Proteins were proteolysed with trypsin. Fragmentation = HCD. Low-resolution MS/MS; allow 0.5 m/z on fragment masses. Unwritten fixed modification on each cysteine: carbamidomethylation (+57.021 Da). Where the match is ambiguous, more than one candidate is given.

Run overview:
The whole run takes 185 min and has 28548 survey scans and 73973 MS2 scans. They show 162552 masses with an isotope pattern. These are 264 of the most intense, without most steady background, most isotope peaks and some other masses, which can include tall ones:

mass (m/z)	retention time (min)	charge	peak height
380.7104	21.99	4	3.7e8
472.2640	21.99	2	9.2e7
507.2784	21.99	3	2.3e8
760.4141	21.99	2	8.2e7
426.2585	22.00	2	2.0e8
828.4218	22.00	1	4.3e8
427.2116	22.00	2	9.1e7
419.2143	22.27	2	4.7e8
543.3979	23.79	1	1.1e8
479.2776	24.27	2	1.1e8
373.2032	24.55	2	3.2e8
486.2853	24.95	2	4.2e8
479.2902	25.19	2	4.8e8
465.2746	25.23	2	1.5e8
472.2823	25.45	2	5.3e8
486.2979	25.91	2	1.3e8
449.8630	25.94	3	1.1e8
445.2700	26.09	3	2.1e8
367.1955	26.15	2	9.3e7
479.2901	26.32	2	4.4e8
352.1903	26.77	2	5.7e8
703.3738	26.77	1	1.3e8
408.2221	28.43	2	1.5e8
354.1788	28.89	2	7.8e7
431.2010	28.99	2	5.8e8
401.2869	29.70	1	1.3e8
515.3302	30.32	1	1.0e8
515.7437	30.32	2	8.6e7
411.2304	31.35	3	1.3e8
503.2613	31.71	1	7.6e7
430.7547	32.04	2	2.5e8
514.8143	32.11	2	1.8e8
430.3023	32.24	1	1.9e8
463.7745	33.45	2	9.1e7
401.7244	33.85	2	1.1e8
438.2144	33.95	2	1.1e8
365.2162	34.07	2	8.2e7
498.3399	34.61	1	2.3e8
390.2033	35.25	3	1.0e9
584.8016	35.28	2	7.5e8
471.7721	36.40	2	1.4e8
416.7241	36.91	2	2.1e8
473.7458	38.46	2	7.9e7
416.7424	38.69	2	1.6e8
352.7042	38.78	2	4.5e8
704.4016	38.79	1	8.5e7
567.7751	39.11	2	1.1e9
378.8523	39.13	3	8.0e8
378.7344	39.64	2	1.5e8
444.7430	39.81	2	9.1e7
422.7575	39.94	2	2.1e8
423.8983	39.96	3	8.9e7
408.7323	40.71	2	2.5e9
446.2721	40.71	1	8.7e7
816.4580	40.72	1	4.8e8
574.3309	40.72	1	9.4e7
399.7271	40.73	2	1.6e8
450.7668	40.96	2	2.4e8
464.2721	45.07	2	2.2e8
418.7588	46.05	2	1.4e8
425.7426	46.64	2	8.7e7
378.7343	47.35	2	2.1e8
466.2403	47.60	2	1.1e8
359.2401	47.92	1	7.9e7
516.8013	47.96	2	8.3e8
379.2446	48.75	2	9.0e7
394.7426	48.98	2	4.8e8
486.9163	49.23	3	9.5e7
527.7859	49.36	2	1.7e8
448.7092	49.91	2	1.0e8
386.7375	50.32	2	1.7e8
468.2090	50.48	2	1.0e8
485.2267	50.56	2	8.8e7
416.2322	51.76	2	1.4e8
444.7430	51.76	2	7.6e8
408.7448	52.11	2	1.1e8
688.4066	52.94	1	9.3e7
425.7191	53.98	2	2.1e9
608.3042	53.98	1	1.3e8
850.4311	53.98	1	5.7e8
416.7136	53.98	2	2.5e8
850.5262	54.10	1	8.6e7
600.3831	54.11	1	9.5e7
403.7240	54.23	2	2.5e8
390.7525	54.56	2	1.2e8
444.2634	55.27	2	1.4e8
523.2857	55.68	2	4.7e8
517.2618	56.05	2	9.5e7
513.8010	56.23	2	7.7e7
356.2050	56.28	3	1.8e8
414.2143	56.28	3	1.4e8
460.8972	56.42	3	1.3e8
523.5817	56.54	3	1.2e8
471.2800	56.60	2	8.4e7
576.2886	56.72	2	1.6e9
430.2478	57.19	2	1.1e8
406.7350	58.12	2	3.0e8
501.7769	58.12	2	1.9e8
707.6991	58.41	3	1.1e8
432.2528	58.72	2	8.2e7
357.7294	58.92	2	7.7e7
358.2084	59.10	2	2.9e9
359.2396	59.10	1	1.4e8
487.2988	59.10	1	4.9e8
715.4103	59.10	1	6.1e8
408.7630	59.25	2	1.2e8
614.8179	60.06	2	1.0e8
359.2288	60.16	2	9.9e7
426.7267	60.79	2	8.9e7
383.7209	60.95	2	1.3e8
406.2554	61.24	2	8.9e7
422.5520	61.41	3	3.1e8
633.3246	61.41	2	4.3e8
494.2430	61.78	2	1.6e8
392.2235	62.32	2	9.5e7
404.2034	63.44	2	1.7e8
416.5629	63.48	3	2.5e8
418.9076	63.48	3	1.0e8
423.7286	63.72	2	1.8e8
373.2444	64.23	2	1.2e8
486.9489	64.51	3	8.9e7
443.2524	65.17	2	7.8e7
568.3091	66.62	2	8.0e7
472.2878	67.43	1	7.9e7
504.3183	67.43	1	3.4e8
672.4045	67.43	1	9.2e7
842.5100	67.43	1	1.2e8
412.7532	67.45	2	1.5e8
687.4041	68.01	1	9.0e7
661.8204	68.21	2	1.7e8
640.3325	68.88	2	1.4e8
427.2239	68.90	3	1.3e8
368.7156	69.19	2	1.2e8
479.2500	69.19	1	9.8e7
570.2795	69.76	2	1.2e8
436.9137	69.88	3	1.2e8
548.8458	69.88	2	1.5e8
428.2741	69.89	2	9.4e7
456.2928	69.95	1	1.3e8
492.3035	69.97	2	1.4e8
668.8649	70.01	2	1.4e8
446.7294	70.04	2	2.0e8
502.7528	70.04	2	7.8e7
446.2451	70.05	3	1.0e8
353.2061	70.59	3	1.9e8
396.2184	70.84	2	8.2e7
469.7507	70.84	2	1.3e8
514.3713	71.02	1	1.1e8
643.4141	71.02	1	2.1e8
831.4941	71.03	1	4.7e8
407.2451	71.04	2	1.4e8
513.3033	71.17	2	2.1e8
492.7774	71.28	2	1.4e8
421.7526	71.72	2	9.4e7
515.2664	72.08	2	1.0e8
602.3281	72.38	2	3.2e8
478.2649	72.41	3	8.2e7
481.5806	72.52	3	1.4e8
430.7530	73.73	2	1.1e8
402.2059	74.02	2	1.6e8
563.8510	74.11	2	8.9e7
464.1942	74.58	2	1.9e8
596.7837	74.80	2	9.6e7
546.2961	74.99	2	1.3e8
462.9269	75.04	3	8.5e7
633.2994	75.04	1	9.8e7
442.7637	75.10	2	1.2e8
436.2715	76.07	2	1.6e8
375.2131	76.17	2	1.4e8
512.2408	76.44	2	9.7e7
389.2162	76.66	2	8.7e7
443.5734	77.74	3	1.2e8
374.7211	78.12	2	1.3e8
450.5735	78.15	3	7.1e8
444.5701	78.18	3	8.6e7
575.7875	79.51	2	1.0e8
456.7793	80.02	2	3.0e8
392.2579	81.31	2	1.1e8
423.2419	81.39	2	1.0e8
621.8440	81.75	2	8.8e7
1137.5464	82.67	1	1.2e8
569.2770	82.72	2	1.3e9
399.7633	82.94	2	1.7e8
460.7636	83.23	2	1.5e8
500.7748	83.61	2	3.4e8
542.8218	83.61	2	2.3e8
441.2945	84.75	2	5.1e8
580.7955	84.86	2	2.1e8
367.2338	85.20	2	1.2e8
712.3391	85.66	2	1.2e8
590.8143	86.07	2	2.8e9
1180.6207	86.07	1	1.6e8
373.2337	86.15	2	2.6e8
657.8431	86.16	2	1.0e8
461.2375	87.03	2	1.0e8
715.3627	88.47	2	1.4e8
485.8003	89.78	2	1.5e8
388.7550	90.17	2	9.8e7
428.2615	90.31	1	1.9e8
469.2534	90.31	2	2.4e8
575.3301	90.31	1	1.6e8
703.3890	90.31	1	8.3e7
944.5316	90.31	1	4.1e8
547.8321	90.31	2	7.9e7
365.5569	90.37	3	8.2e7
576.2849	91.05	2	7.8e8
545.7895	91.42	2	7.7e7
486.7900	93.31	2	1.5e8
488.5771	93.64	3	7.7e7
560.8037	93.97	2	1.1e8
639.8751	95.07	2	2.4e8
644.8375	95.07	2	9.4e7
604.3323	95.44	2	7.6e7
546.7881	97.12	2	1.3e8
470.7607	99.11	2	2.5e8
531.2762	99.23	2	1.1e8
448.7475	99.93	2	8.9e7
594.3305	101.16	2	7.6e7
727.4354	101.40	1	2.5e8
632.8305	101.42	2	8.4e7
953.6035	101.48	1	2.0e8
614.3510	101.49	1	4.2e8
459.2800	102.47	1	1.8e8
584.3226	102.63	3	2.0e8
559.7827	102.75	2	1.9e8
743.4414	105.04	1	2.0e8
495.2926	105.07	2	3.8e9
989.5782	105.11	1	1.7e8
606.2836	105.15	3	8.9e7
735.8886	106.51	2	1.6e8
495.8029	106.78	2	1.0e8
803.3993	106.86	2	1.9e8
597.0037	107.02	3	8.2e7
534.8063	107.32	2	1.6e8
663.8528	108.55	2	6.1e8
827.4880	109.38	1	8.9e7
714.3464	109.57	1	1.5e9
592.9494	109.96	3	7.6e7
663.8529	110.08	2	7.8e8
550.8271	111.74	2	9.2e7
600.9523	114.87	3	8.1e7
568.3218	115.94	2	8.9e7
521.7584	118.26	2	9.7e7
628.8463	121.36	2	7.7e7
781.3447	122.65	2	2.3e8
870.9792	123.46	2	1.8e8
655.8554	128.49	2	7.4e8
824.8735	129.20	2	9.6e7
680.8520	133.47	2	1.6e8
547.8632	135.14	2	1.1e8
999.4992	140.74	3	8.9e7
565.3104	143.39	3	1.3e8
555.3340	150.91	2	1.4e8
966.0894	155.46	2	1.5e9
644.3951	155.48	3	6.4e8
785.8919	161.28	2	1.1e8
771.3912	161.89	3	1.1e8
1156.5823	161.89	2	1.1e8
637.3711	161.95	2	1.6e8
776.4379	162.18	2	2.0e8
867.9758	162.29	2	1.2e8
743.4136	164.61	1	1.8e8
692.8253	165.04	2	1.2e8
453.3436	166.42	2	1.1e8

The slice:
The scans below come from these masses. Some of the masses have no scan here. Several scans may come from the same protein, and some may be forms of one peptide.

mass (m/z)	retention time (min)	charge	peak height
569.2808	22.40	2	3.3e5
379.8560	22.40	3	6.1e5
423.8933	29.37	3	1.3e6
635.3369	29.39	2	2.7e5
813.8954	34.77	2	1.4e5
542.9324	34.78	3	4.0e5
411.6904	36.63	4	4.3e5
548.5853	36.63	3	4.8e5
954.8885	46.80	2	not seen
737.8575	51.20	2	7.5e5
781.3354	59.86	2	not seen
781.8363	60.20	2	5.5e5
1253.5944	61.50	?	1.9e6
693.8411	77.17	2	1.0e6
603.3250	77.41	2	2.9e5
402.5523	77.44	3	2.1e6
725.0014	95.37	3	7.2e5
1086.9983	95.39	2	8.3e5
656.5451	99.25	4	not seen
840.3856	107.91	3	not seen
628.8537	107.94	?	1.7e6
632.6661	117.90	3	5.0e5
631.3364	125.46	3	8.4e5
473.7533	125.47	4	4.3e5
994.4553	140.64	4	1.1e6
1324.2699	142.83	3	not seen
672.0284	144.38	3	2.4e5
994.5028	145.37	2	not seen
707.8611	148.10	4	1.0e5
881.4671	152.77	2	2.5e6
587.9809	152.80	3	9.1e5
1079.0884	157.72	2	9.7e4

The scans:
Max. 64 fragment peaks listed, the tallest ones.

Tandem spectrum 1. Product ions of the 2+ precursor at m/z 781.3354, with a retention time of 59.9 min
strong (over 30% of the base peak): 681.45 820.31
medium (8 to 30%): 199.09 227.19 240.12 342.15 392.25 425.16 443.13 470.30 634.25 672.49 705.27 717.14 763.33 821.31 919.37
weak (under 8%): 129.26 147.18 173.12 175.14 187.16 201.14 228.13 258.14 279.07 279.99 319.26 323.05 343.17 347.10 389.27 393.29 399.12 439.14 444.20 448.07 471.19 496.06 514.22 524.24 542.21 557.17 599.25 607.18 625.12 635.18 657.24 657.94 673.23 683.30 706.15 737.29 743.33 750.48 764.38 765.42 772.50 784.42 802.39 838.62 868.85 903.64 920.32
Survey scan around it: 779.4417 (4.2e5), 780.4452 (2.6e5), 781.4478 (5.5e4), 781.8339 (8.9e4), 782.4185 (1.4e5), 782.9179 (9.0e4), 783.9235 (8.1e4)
ID: EAPEDTVDAGEEGSR
Match confidence: almost certain, 99%
Fragment ions:
  173.12 a2+
  175.14 y1+
  201.14 b2+
  319.26 y3+
  399.12 a4+
  514.22 a5+
  524.24 b5-H2O+
  542.21 b5+
  625.12 b6-H2O+
  634.25 y6+
  635.18 y6+ isotope
  672.49 y13-H2O++
  681.45 y13++
  705.27 y7+
  706.15 y7+ isotope
  717.14 y14++
  802.39 y8-H2O+
  820.31 y8+
  821.31 y8+ isotope
  919.37 y9+
  920.32 y9+ isotope

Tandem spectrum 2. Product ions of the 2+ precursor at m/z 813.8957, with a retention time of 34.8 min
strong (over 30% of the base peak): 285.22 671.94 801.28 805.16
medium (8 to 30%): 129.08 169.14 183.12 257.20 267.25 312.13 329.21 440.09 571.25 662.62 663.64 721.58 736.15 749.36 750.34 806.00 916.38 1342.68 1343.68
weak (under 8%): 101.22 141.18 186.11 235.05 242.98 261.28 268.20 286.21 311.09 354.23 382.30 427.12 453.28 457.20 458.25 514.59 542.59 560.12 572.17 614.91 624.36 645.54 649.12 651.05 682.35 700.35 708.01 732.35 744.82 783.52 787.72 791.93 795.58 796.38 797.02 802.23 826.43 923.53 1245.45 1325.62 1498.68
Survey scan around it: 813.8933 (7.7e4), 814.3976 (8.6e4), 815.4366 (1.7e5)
ID: KGVPAGNSDTEGGQPGR
Match confidence: almost certain, 99%
Fragment ions:
  101.22 a1+
  169.14 b2-NH3+
  186.11 b2+
  257.20 a3+
  267.25 b3-H2O+
  285.22 b3+
  311.09 y3-H2O+
  312.13 y3-NH3+
  329.21 y3+
  354.23 a4+
  382.30 b4+
  453.28 b5+
  457.20 y4+
  571.25 y6+
  572.17 y6+ isotope
  624.36 b7+
  671.94 y14++
  682.35 y7-H2O+
  700.35 y7+
  721.58 y15++
  801.28 y8+
  802.23 y8+ isotope
  805.16 prec-H2O++
  826.43 b9+
  916.38 y9+
  1245.45 y13+
  1325.62 y14-NH3+
  1342.68 y14+
  1343.68 y14+ isotope
  1498.68 y16+

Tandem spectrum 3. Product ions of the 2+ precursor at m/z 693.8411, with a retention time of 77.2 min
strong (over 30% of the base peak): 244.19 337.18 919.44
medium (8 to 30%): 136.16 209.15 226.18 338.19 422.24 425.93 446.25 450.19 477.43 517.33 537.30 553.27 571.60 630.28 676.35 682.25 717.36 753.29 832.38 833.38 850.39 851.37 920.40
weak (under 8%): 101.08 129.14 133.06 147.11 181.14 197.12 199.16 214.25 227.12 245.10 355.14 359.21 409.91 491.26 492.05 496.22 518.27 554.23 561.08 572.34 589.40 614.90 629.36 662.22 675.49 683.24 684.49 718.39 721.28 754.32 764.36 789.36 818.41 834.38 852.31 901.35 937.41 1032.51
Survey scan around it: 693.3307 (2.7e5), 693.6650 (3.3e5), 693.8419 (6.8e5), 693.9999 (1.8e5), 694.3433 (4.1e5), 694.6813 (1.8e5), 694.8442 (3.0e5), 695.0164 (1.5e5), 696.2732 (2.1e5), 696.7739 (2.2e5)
ID: EPQLSDSIASDPK
Match confidence: almost certain, 99%
Fragment ions:
  129.14 y1-H2O+
  147.11 y1+
  199.16 a2+
  209.15 b2-H2O+
  226.18 y2-H2O+
  244.19 y2+
  337.18 b3-H2O+
  355.14 b3+
  359.21 y3+
  446.25 y4+
  450.19 b4-H2O+
  517.33 y5+
  518.27 y5+ isotope
  537.30 b5-H2O+
  629.36 y12++
  630.28 y6+
  717.36 y7+
  718.39 y7+ isotope
  832.38 y8+
  833.38 y8+ isotope
  901.35 y9-H2O+
  919.44 y9+
  920.40 y9+ isotope
  1032.51 y10+

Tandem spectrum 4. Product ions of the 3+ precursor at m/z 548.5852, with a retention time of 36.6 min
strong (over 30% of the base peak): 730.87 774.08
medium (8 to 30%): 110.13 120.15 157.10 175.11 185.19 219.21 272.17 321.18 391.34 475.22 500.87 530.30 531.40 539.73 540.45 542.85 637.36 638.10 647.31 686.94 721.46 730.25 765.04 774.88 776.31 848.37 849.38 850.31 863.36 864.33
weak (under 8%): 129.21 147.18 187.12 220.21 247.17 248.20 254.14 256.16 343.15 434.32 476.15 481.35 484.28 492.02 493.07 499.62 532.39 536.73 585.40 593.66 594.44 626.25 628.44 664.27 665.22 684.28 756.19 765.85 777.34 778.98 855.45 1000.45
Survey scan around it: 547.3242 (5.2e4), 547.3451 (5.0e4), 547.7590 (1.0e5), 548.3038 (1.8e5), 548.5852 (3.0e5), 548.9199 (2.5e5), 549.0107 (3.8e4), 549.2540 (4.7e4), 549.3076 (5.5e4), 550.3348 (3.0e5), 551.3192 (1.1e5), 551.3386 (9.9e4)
ID: PSSVSSVHSEGDYHR
Match confidence: almost certain, 99%
Fragment ions:
  110.13 immonium H
  157.10 a2+ or y1-H2O+
  175.11 y1+
  185.19 b2+
  254.14 b3-H2O+
  272.17 b3+
  343.15 a4+
  391.34 b8++
  475.22 y3+
  476.15 y3+ isotope
  500.87 y8++
  542.85 prec-H2O+++
  637.36 y11++
  647.31 y5+
  686.94 y12++
  721.46 y13-H2O++
  730.25 y13++
  765.04 y14-H2O++
  774.08 y14++
  776.31 y6+
  777.34 y6+ isotope
  863.36 y7+
  864.33 y7+ isotope
  1000.45 y8+

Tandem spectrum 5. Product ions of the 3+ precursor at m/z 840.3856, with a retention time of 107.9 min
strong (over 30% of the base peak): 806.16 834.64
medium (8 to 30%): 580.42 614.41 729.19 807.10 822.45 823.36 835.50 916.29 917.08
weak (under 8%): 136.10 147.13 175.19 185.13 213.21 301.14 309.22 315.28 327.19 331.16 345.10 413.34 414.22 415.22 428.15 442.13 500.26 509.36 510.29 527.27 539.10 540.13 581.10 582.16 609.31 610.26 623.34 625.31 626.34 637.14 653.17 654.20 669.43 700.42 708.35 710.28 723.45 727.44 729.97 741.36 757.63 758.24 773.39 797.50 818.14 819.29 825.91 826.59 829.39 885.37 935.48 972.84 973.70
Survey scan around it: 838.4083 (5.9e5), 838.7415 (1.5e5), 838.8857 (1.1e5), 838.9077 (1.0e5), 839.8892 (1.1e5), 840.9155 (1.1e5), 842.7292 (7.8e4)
ID: ETNDDNYGPGPSLRPPNVACW[Trp->Kynurenin]R
Match confidence: more likely than not, 65%
Alternatives: something unlisted, less likely, 35%
Fragment ions:
  136.10 immonium Y
  175.19 y1+
  345.10 b3+
  442.13 b4-H2O+
  580.42 y9++
  729.19 y12++
  806.16 y14++
  916.29 y16++

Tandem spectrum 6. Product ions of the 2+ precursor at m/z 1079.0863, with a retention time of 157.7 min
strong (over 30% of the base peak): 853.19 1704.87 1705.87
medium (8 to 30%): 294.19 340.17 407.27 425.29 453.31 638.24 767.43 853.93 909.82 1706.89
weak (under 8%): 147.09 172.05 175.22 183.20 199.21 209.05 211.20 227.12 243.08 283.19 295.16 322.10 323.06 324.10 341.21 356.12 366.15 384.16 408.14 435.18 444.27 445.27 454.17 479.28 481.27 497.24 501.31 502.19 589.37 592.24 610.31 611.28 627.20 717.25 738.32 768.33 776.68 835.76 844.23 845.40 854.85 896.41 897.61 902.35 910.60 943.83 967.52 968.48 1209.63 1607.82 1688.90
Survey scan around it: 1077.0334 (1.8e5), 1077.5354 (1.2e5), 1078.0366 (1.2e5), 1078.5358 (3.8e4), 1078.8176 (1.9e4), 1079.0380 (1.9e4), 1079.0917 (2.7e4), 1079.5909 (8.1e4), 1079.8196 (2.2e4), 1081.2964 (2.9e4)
ID: EPLLPGGATLLQAEEHGGLVR
Match confidence: almost certain, 99%
Fragment ions:
  175.22 y1+
  199.21 a2+
  209.05 b2-H2O+
  227.12 b2+
  322.10 b3-H2O+
  340.17 b3+
  425.29 a4+
  435.18 b4-H2O+
  444.27 y4+
  453.31 b4+
  454.17 b4+ isotope
  501.31 y5+
  502.19 y5+ isotope
  589.37 b6-H2O+
  638.24 y6+
  717.25 b8-H2O+
  767.43 y7+
  768.33 y7+ isotope
  853.19 y17++
  896.41 y8+
  897.61 y8+ isotope
  909.82 y18++
  967.52 y9+
  968.48 y9+ isotope
  1607.82 y16+
  1704.87 y17+
  1705.87 y17+ isotope

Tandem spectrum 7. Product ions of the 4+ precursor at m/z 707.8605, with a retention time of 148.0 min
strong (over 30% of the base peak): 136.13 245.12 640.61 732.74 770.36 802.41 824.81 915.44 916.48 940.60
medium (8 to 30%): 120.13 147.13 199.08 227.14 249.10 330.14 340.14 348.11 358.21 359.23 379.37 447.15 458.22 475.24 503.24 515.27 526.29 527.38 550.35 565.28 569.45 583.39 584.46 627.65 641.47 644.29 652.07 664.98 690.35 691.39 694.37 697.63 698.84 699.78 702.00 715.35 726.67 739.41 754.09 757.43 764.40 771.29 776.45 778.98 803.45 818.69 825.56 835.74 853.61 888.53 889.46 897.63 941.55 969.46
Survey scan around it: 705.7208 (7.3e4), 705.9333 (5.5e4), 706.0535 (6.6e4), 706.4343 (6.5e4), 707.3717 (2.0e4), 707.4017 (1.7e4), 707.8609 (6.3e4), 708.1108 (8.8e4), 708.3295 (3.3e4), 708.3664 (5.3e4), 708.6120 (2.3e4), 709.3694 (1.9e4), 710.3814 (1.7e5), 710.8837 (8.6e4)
ID: EDLYLDSLSSHNVW[Trp->Kynurenin]HLLSAEGVALR
Match confidence: more likely than not, 80%
Alternatives: something unlisted, less likely, 20%
Fragment ions:
  136.13 immonium Y
  245.12 b2+
  330.14 a3+
  340.14 b3-H2O+
  358.21 b3+
  359.23 y3+
  458.22 y4+
  503.24 b4-H2O+
  515.27 y5+
  644.29 y6+
  715.35 y7+
  732.74 y20+++
  770.36 y21+++
  802.41 y8+
  803.45 y8+ isotope
  824.81 y22+++
  853.61 y15++
  915.44 y9+
  916.48 y9+ isotope
  940.60 y17++

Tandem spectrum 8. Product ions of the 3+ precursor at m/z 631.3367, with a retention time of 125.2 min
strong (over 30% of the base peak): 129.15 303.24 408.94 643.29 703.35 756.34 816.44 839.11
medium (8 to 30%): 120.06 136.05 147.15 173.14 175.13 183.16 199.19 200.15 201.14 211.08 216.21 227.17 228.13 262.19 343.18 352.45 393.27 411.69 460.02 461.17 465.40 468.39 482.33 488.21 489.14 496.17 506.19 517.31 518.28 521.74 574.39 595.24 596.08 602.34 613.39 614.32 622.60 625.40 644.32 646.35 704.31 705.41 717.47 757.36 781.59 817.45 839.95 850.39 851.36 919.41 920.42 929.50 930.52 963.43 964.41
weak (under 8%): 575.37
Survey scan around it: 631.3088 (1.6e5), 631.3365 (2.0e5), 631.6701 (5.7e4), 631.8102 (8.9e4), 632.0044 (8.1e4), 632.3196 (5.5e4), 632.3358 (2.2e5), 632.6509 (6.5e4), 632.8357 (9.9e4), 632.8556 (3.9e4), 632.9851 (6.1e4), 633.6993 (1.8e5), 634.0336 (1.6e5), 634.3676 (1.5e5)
ID: SKDEGWFLILGEVDKR
Match confidence: almost certain, 99%
Fragment ions:
  120.06 immonium F
  175.13 y1+
  216.21 b2+
  303.24 y2+
  352.45 b6++ or y6++
  408.94 y7++
  465.40 y8++
  482.33 b8++
  517.31 y4+
  595.24 b10++ or y10++
  625.40 prec-H2O+++
  646.35 y5+
  703.35 y6+ or b6+
  781.59 y13++
  816.44 y7+
  817.45 y7+ isotope
  839.11 y14++
  850.39 b7+
  851.36 b7+ isotope
  929.50 y8+
  930.52 y8+ isotope
  963.43 b8+
  964.41 b8+ isotope

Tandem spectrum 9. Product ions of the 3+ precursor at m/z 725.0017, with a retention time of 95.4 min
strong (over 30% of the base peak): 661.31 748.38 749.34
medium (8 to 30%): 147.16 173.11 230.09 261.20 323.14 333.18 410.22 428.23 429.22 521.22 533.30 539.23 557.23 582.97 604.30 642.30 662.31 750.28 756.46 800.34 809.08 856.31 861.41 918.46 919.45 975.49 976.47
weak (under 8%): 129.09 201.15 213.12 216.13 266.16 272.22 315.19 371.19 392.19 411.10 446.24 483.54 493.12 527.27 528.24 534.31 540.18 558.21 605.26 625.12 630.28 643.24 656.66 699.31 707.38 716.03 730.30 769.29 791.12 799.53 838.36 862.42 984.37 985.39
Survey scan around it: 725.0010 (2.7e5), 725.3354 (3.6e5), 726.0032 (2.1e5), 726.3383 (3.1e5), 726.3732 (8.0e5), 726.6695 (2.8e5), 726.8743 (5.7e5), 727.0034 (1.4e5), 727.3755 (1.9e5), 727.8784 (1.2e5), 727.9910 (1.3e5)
ID: EGPGSEPDSQVDGGLSGASLGEK
Match confidence: almost certain, 99%
Fragment ions:
  129.09 y1-H2O+
  147.16 y1+
  266.16 b3-H2O+
  315.19 y3-H2O+
  323.14 b4-H2O+
  333.18 y3+
  410.22 b5-H2O+
  428.23 b5+ or y4-H2O+
  446.24 y4+
  533.30 y5+
  534.31 y5+ isotope
  539.23 b6-H2O+
  540.18 b6-H2O+ isotope
  557.23 b6+
  558.21 b6+ isotope
  604.30 y6+
  605.26 y6+ isotope
  661.31 y7+
  662.31 y7+ isotope
  730.30 y8-H2O+
  748.38 y8+
  749.34 y8+ isotope
  769.29 b8+
  800.34 y17-NH3++ or y17-H2O++
  809.08 y17++
  838.36 b9-H2O+
  856.31 b9+
  861.41 y9+
  862.42 y9+ isotope
  918.46 y10+
  919.45 y10+ isotope
  975.49 y11+
  976.47 y11+ isotope
  984.37 b10+

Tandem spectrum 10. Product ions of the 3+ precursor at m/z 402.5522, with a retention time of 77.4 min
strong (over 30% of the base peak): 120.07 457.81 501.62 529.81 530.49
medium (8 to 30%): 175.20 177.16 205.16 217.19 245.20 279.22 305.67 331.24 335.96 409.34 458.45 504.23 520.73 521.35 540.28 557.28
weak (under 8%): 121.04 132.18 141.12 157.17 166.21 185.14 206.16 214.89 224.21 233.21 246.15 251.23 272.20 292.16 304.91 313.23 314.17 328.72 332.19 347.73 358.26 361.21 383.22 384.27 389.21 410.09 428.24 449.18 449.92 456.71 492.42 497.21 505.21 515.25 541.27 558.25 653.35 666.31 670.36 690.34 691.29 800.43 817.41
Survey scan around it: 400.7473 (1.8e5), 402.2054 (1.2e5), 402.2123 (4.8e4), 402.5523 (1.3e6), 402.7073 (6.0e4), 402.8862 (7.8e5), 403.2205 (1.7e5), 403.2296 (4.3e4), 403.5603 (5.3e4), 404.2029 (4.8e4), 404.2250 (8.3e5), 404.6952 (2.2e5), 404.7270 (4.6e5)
ID: FGSPFIPERR
Match confidence: almost certain, 99%
Fragment ions:
  120.07 immonium F
  175.20 y1+
  177.16 a2+
  205.16 b2+
  279.22 y4++
  292.16 b3+
  305.67 y7+++
  313.23 y2-H2O+
  314.17 y2-NH3+
  331.24 y2+
  335.96 y5++
  389.21 b4+
  409.34 y6++
  457.81 y7++
  501.62 y8++
  529.81 y9++
  540.28 y4-NH3+
  541.27 y4-NH3+ isotope
  557.28 y4+
  558.25 y4+ isotope
  670.36 y5+
  817.41 y6+

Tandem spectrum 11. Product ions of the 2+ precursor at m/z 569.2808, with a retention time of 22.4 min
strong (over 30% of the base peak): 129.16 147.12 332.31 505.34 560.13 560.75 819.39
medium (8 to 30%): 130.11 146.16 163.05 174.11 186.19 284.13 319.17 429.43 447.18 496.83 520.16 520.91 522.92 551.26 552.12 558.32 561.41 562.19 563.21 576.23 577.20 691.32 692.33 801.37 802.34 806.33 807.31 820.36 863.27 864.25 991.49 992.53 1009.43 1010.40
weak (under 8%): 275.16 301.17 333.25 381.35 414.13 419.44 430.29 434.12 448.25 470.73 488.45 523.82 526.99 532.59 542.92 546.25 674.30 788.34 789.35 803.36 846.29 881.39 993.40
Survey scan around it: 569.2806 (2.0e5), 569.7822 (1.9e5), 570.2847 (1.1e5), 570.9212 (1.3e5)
ID: KW[Trp->Kynurenin]QDEDGKK
Match confidence: highly likely, 90%
Fragment ions:
  129.16 y1-H2O+
  147.12 y1+
  275.16 y2+
  301.17 b2-H2O+
  319.17 b2+
  332.31 y3+
  447.18 b3+ or y4+
  505.34 y8++
  558.32 y5-H2O+
  560.75 prec-H2O++
  576.23 y5+
  691.32 y6+ or b5+
  788.34 b6-H2O+
  789.35 b6-NH3+
  801.37 y7-H2O+
  802.34 y7-NH3+
  803.36 y7-NH3+ isotope
  806.33 b6+
  807.31 b6+ isotope
  819.39 y7+
  820.36 y7+ isotope
  846.29 b7-NH3+
  863.27 b7+
  864.25 b7+ isotope
  991.49 b8+
  1009.43 y8+
  1010.40 y8+ isotope

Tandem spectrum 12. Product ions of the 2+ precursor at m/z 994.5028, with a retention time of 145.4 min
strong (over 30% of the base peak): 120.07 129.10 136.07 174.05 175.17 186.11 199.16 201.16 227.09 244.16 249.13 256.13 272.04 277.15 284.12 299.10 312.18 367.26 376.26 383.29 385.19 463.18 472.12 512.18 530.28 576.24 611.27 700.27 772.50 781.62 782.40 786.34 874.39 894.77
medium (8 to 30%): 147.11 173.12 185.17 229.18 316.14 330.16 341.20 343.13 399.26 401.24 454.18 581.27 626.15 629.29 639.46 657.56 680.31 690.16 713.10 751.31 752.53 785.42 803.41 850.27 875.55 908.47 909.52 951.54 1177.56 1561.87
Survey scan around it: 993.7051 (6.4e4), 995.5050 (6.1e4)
ID: EEAAEVASLDVANIISGSGR
Match confidence: almost certain, 99%
Fragment ions:
  312.18 b3-H2O+
  330.16 b3+
  376.26 y4+
  383.29 b4-H2O+
  401.24 b4+
  463.18 y5+
  512.18 b5-H2O+
  530.28 b5+
  576.24 y6+
  611.27 b6-H2O+
  629.29 b6+
  680.31 y14++
  700.27 b7+
  785.42 y8-H2O+ or y16-H2O++
  803.41 y8+
  874.39 y9+
  875.55 y9+ isotope

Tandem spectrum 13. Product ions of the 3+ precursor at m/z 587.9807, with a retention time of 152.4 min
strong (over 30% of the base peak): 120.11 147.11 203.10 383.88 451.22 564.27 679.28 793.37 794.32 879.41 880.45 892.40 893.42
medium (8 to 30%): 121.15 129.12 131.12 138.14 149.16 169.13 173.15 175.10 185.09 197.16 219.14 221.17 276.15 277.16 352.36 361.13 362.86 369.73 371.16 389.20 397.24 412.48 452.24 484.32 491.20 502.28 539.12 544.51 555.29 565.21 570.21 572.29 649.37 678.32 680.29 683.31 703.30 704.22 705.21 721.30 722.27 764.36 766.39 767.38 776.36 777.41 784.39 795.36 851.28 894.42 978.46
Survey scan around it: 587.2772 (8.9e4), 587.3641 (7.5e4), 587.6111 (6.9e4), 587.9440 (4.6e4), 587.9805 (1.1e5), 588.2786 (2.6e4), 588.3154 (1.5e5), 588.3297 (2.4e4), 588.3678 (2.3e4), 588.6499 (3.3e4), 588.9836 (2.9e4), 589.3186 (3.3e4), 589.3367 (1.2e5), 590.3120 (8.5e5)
ID: LPSSVAQTVDDFLLEK
Match confidence: almost certain, 99%
Fragment ions:
  120.11 immonium F
  129.12 y1-H2O+
  147.11 y1+
  276.15 y2+
  371.16 y3-H2O+
  383.88 b8-H2O++
  389.20 y3+
  484.32 b5+ or y4-H2O+
  502.28 y4+
  555.29 b6+
  649.37 y5+
  683.31 b7+
  764.36 y6+
  776.36 y14++
  784.39 b8+
  879.41 y7+
  880.45 y7+ isotope
  978.46 y8+

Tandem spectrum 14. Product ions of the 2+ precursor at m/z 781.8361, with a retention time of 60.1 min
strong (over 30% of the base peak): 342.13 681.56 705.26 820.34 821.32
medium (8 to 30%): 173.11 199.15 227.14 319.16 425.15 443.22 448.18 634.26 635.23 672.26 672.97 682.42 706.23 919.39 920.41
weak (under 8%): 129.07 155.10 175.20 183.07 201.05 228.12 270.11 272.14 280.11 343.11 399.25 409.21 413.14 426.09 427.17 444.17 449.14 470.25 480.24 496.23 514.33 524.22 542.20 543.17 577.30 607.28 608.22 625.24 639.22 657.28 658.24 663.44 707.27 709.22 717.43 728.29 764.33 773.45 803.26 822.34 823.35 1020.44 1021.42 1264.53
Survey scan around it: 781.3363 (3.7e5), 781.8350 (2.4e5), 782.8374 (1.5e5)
ID: EAPEDTVDAGEEGSR picked at isotope +1
Match confidence: almost certain, 99%
Fragment ions:
  173.11 a2+
  175.20 y1+
  183.07 b2-H2O+
  201.05 b2+
  270.11 a3+
  280.11 b3-H2O+
  319.16 y3+
  399.25 a4+
  409.21 b4-H2O+
  427.17 b4+
  448.18 y4+
  449.14 y4+ isotope
  514.33 a5+
  524.22 b5-H2O+
  542.20 b5+
  577.30 y5+
  625.24 b6-H2O+
  634.26 y6+
  635.23 y6+ isotope
  672.26 y13-H2O++
  681.56 y13++
  705.26 y7+
  706.23 y7+ isotope
  803.26 y8-NH3+
  820.34 y8+
  821.32 y8+ isotope
  919.39 y9+
  920.41 y9+ isotope
  1020.44 y10+
  1264.53 y12+

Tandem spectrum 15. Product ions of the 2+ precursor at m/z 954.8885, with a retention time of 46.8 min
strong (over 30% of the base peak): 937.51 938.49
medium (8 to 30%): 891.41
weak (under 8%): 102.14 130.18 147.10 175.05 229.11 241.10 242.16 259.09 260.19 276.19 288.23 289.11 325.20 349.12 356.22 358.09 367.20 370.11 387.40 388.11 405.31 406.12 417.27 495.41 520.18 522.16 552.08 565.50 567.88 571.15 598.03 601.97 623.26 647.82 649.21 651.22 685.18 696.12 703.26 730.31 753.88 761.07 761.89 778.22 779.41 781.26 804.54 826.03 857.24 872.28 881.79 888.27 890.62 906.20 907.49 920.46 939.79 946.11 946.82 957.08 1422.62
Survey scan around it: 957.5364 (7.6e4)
ID: EEEVEEEEKEEDEEK
Match confidence: almost certain, 99%
Fragment ions:
  102.14 a1+
  147.10 y1+
  241.10 b2-H2O+
  276.19 y2+
  370.11 b3-H2O+
  520.18 y4+
  649.21 y5+
  778.22 y6+
  779.41 y6+ isotope
  826.03 y13++
  1422.62 y11+

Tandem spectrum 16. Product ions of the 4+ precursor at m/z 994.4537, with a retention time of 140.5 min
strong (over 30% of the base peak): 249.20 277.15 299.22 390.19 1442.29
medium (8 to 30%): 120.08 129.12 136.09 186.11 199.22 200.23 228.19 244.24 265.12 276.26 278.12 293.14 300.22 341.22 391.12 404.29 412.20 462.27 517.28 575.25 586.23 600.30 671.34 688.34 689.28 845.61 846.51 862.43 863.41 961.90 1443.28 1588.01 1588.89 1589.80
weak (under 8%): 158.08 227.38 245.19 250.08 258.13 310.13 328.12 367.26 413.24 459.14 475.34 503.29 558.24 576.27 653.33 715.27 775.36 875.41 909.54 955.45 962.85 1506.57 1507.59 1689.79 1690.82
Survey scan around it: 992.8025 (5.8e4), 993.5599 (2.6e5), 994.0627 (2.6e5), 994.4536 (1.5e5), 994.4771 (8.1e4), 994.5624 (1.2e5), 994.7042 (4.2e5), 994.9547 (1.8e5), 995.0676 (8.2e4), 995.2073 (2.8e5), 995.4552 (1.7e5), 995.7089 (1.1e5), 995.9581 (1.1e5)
ID: FEIINAIYEPTEEECEW[Trp->Kynurenin]KPDEEDEISEELKEK
Match confidence: less likely, 35%
Alternatives: something unlisted, more likely than not, 65%
Fragment ions:
  120.08 immonium F
  129.12 y1-H2O+
  136.09 immonium Y
  249.20 a2+
  258.13 y2-H2O+
  276.26 y2+
  277.15 b2+
  390.19 b3+
  391.12 b3+ isotope
  404.29 y3+
  475.34 a4+
  503.29 b4+
  517.28 y4+
  600.30 b5-NH3+
  671.34 b6-NH3+
  688.34 b6+
  775.36 y6+
  845.61 y14++
  862.43 y7+
  863.41 y7+ isotope
  909.54 y15++
  1506.57 y24++
  1588.01 y25++
  1689.79 y14+
  1690.82 y14+ isotope

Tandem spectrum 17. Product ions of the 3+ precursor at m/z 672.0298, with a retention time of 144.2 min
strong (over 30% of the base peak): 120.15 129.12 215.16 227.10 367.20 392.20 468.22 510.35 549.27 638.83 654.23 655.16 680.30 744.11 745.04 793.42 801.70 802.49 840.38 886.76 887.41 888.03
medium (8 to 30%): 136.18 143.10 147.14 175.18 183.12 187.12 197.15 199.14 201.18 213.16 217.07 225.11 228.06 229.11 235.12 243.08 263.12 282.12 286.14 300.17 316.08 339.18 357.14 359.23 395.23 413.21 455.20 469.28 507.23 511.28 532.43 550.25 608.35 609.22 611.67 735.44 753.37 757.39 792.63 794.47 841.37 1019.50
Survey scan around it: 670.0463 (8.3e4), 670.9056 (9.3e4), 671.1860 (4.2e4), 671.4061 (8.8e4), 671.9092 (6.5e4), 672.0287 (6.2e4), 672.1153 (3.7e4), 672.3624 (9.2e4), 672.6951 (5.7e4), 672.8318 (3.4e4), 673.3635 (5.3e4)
ID: EIGIDPIKEPELMW[Trp->Kynurenin]LAR
Match confidence: highly likely, 90%
Fragment ions:
  175.18 y1+
  215.16 a2+
  225.11 b2-H2O+
  243.08 b2+
  282.12 b3-H2O+
  300.17 b3+
  359.23 y3+
  395.23 b4-H2O+
  413.21 b4+
  510.35 y8++
  549.27 y4+
  611.67 b11++
  638.83 y10++
  680.30 y5+
  744.11 y12++
  793.42 y6+
  794.47 y6+ isotope
  801.70 y13++
  886.76 y15++
  1019.50 y8+

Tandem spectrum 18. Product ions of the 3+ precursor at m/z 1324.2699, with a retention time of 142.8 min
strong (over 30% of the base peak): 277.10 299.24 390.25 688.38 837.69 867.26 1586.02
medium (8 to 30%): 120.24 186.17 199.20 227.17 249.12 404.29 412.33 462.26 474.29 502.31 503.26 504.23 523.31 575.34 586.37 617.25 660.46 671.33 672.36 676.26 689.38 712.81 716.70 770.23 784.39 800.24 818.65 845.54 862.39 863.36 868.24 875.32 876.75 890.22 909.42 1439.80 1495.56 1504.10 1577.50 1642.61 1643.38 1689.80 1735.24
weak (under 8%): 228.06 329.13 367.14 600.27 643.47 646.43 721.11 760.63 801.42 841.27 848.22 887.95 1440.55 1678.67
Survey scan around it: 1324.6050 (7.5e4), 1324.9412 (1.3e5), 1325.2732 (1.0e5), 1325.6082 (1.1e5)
ID: FEIINAIYEPTEEECEWKPDEEDEISEELKEK
Match confidence: highly likely, 90%
Fragment ions:
  249.12 a2+
  277.10 b2+
  390.25 b3+
  404.29 y3+
  600.27 b5-NH3+
  617.25 b5+
  646.43 y5+
  671.33 b6-NH3+
  672.36 b6-NH3+ isotope
  688.38 b6+
  689.38 b6+ isotope
  784.39 b7-NH3+
  845.54 y14++ or y7-NH3+
  862.39 y7+
  909.42 y15++
  1439.80 y23++
  1504.10 y24++
  1586.02 y25++
  1642.61 y26++
  1678.67 b14+
  1689.80 y14+
  1735.24 y28++

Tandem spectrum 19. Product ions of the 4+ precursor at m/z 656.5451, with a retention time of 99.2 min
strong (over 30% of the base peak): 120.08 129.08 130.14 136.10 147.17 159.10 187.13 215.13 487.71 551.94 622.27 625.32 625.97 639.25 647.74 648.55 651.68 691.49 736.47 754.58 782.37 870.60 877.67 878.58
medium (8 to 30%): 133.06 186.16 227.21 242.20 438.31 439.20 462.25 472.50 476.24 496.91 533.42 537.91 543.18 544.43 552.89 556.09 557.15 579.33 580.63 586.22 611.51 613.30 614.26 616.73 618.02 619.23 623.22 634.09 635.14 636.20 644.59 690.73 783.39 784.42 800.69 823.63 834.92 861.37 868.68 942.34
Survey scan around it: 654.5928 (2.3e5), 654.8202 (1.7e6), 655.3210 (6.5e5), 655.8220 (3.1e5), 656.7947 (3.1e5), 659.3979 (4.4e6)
ID: LKPHQVDGVQFMWDCCCESVK
Match confidence: almost certain, 99%
Fragment ions:
  120.08 immonium F
  129.08 y1-H2O+
  147.17 y1+
  159.10 immonium W
  242.20 b2+
  438.31 b8++
  462.25 y4+
  476.24 b4+
  487.71 b9++
  551.94 b10++
  622.27 y5+
  625.32 b11++
  782.37 y6+
  942.34 y7+

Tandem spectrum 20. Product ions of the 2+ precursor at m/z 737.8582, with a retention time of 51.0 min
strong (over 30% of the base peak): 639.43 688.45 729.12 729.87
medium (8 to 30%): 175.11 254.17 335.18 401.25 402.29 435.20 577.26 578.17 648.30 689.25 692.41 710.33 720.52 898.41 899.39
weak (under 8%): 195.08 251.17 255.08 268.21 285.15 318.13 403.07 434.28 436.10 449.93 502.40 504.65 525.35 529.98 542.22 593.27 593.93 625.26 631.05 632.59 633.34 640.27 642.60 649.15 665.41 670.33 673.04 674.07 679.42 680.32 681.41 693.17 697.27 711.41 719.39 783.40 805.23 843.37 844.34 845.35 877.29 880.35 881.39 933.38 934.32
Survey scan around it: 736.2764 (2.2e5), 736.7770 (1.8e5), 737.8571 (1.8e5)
ID: QRQEQIDLECR
Match confidence: almost certain, 99%
Fragment ions:
  175.11 y1+
  268.21 b2-NH3+
  285.15 b2+
  318.13 y2-NH3+
  335.18 y2+
  525.35 b4-NH3+
  542.22 b4+
  577.26 y4+
  578.17 y4+ isotope
  670.33 b5+
  692.41 y5+
  729.12 prec-H2O++
  783.40 b6+
  880.35 b7-H2O+
  881.39 b7-NH3+
  898.41 b7+
  899.39 b7+ isotope
  933.38 y7+
  934.32 y7+ isotope

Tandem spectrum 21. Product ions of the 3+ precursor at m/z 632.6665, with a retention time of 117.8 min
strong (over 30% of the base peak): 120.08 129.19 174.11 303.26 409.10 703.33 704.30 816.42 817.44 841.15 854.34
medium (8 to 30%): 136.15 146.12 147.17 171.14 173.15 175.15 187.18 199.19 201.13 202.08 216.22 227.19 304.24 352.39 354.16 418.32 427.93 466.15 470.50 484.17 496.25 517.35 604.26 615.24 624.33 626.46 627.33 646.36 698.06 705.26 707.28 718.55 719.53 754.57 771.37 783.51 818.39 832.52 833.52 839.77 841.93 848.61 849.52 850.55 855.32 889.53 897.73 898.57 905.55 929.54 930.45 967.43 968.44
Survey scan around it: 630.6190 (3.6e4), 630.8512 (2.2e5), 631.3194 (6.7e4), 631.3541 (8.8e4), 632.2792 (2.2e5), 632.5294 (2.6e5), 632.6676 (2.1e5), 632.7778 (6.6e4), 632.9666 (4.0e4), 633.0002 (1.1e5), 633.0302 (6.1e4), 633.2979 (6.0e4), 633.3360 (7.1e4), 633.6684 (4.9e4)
Compared with scan 8, this peptide measures about 3.99 Da heavier. Recurring here: that scan's b2+, y1+, y2+, y4+, y5+, y7+ and y8+. Moved by the same mass, divided by the ion's charge: scan 8's b7+ to 854.34, b8+ to 967.43, b8++ to 484.17, y13++ to 783.51, y14++ to 841.15.
ID: SKDEGW[Trp->Kynurenin]FLILGEVDKR
Match confidence: highly likely, 85%
Alternatives: something unlisted, less likely, 15%
Fragment ions:
  120.08 immonium F
  175.15 y1+
  216.22 b2+
  303.26 y2+
  352.39 y6++
  354.16 b6++
  418.32 y3+
  427.93 b7++
  484.17 b8++
  517.35 y4+
  646.36 y5+
  703.33 y6+
  704.30 y6+ isotope
  707.28 b6+
  783.51 y13++
  816.42 y7+
  817.44 y7+ isotope
  841.15 y14++
  854.34 b7+
  855.32 b7+ isotope
  929.54 y8+
  930.45 y8+ isotope
  967.43 b8+
  968.44 b8+ isotope

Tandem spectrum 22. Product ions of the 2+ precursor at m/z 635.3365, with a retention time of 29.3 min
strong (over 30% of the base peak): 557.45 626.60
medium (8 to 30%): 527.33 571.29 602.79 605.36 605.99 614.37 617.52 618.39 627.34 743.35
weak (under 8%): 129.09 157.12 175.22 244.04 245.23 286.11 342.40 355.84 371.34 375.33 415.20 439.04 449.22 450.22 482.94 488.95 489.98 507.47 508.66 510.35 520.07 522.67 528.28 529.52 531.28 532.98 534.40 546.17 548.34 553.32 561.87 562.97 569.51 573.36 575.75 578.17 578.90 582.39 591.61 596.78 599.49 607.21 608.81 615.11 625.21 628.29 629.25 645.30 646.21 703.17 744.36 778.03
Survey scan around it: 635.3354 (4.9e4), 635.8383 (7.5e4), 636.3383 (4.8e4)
ID: REEVNDRPVR
Match confidence: almost certain, 99%
Fragment ions:
  157.12 y1-H2O+
  175.22 y1+
  286.11 b2+
  371.34 y3+
  415.20 b3+
  510.35 y4-NH3+
  527.33 y4+
  528.28 y4+ isotope
  557.45 y9++
  626.60 prec-H2O++
  628.29 b5+
  629.25 b5+ isotope
  743.35 b6+
  744.36 b6+ isotope

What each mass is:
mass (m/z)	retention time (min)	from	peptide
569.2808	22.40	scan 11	KW[Trp->Kynurenin]QDEDGKK
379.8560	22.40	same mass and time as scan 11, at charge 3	KW[Trp->Kynurenin]QDEDGKK
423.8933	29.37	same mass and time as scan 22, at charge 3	REEVNDRPVR
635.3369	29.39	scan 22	REEVNDRPVR
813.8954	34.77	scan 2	KGVPAGNSDTEGGQPGR
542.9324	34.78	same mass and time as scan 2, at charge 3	KGVPAGNSDTEGGQPGR
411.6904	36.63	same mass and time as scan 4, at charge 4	PSSVSSVHSEGDYHR
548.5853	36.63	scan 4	PSSVSSVHSEGDYHR
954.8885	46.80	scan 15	EEEVEEEEKEEDEEK
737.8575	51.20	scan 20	QRQEQIDLECR
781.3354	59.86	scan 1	EAPEDTVDAGEEGSR
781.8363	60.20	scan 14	EAPEDTVDAGEEGSR picked at isotope +1
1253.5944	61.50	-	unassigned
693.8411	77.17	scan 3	EPQLSDSIASDPK
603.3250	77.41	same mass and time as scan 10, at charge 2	FGSPFIPERR
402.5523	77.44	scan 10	FGSPFIPERR
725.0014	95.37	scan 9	EGPGSEPDSQVDGGLSGASLGEK
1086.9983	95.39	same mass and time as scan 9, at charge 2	EGPGSEPDSQVDGGLSGASLGEK
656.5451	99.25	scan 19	LKPHQVDGVQFMWDCCCESVK
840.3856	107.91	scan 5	ETNDDNYGPGPSLRPPNVACW[Trp->Kynurenin]R (uncertain)
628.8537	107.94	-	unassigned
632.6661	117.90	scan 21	SKDEGW[Trp->Kynurenin]FLILGEVDKR
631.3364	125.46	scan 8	SKDEGWFLILGEVDKR
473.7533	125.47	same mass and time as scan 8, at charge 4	SKDEGWFLILGEVDKR
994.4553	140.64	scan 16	FEIINAIYEPTEEECEW[Trp->Kynurenin]KPDEEDEISEELKEK (only a guess)
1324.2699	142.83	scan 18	FEIINAIYEPTEEECEWKPDEEDEISEELKEK
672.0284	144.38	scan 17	EIGIDPIKEPELMW[Trp->Kynurenin]LAR
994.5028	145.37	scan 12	EEAAEVASLDVANIISGSGR
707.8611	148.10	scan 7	EDLYLDSLSSHNVW[Trp->Kynurenin]HLLSAEGVALR (uncertain)
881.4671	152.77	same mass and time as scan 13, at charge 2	LPSSVAQTVDDFLLEK
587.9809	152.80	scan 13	LPSSVAQTVDDFLLEK
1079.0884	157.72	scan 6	EPLLPGGATLLQAEEHGGLVR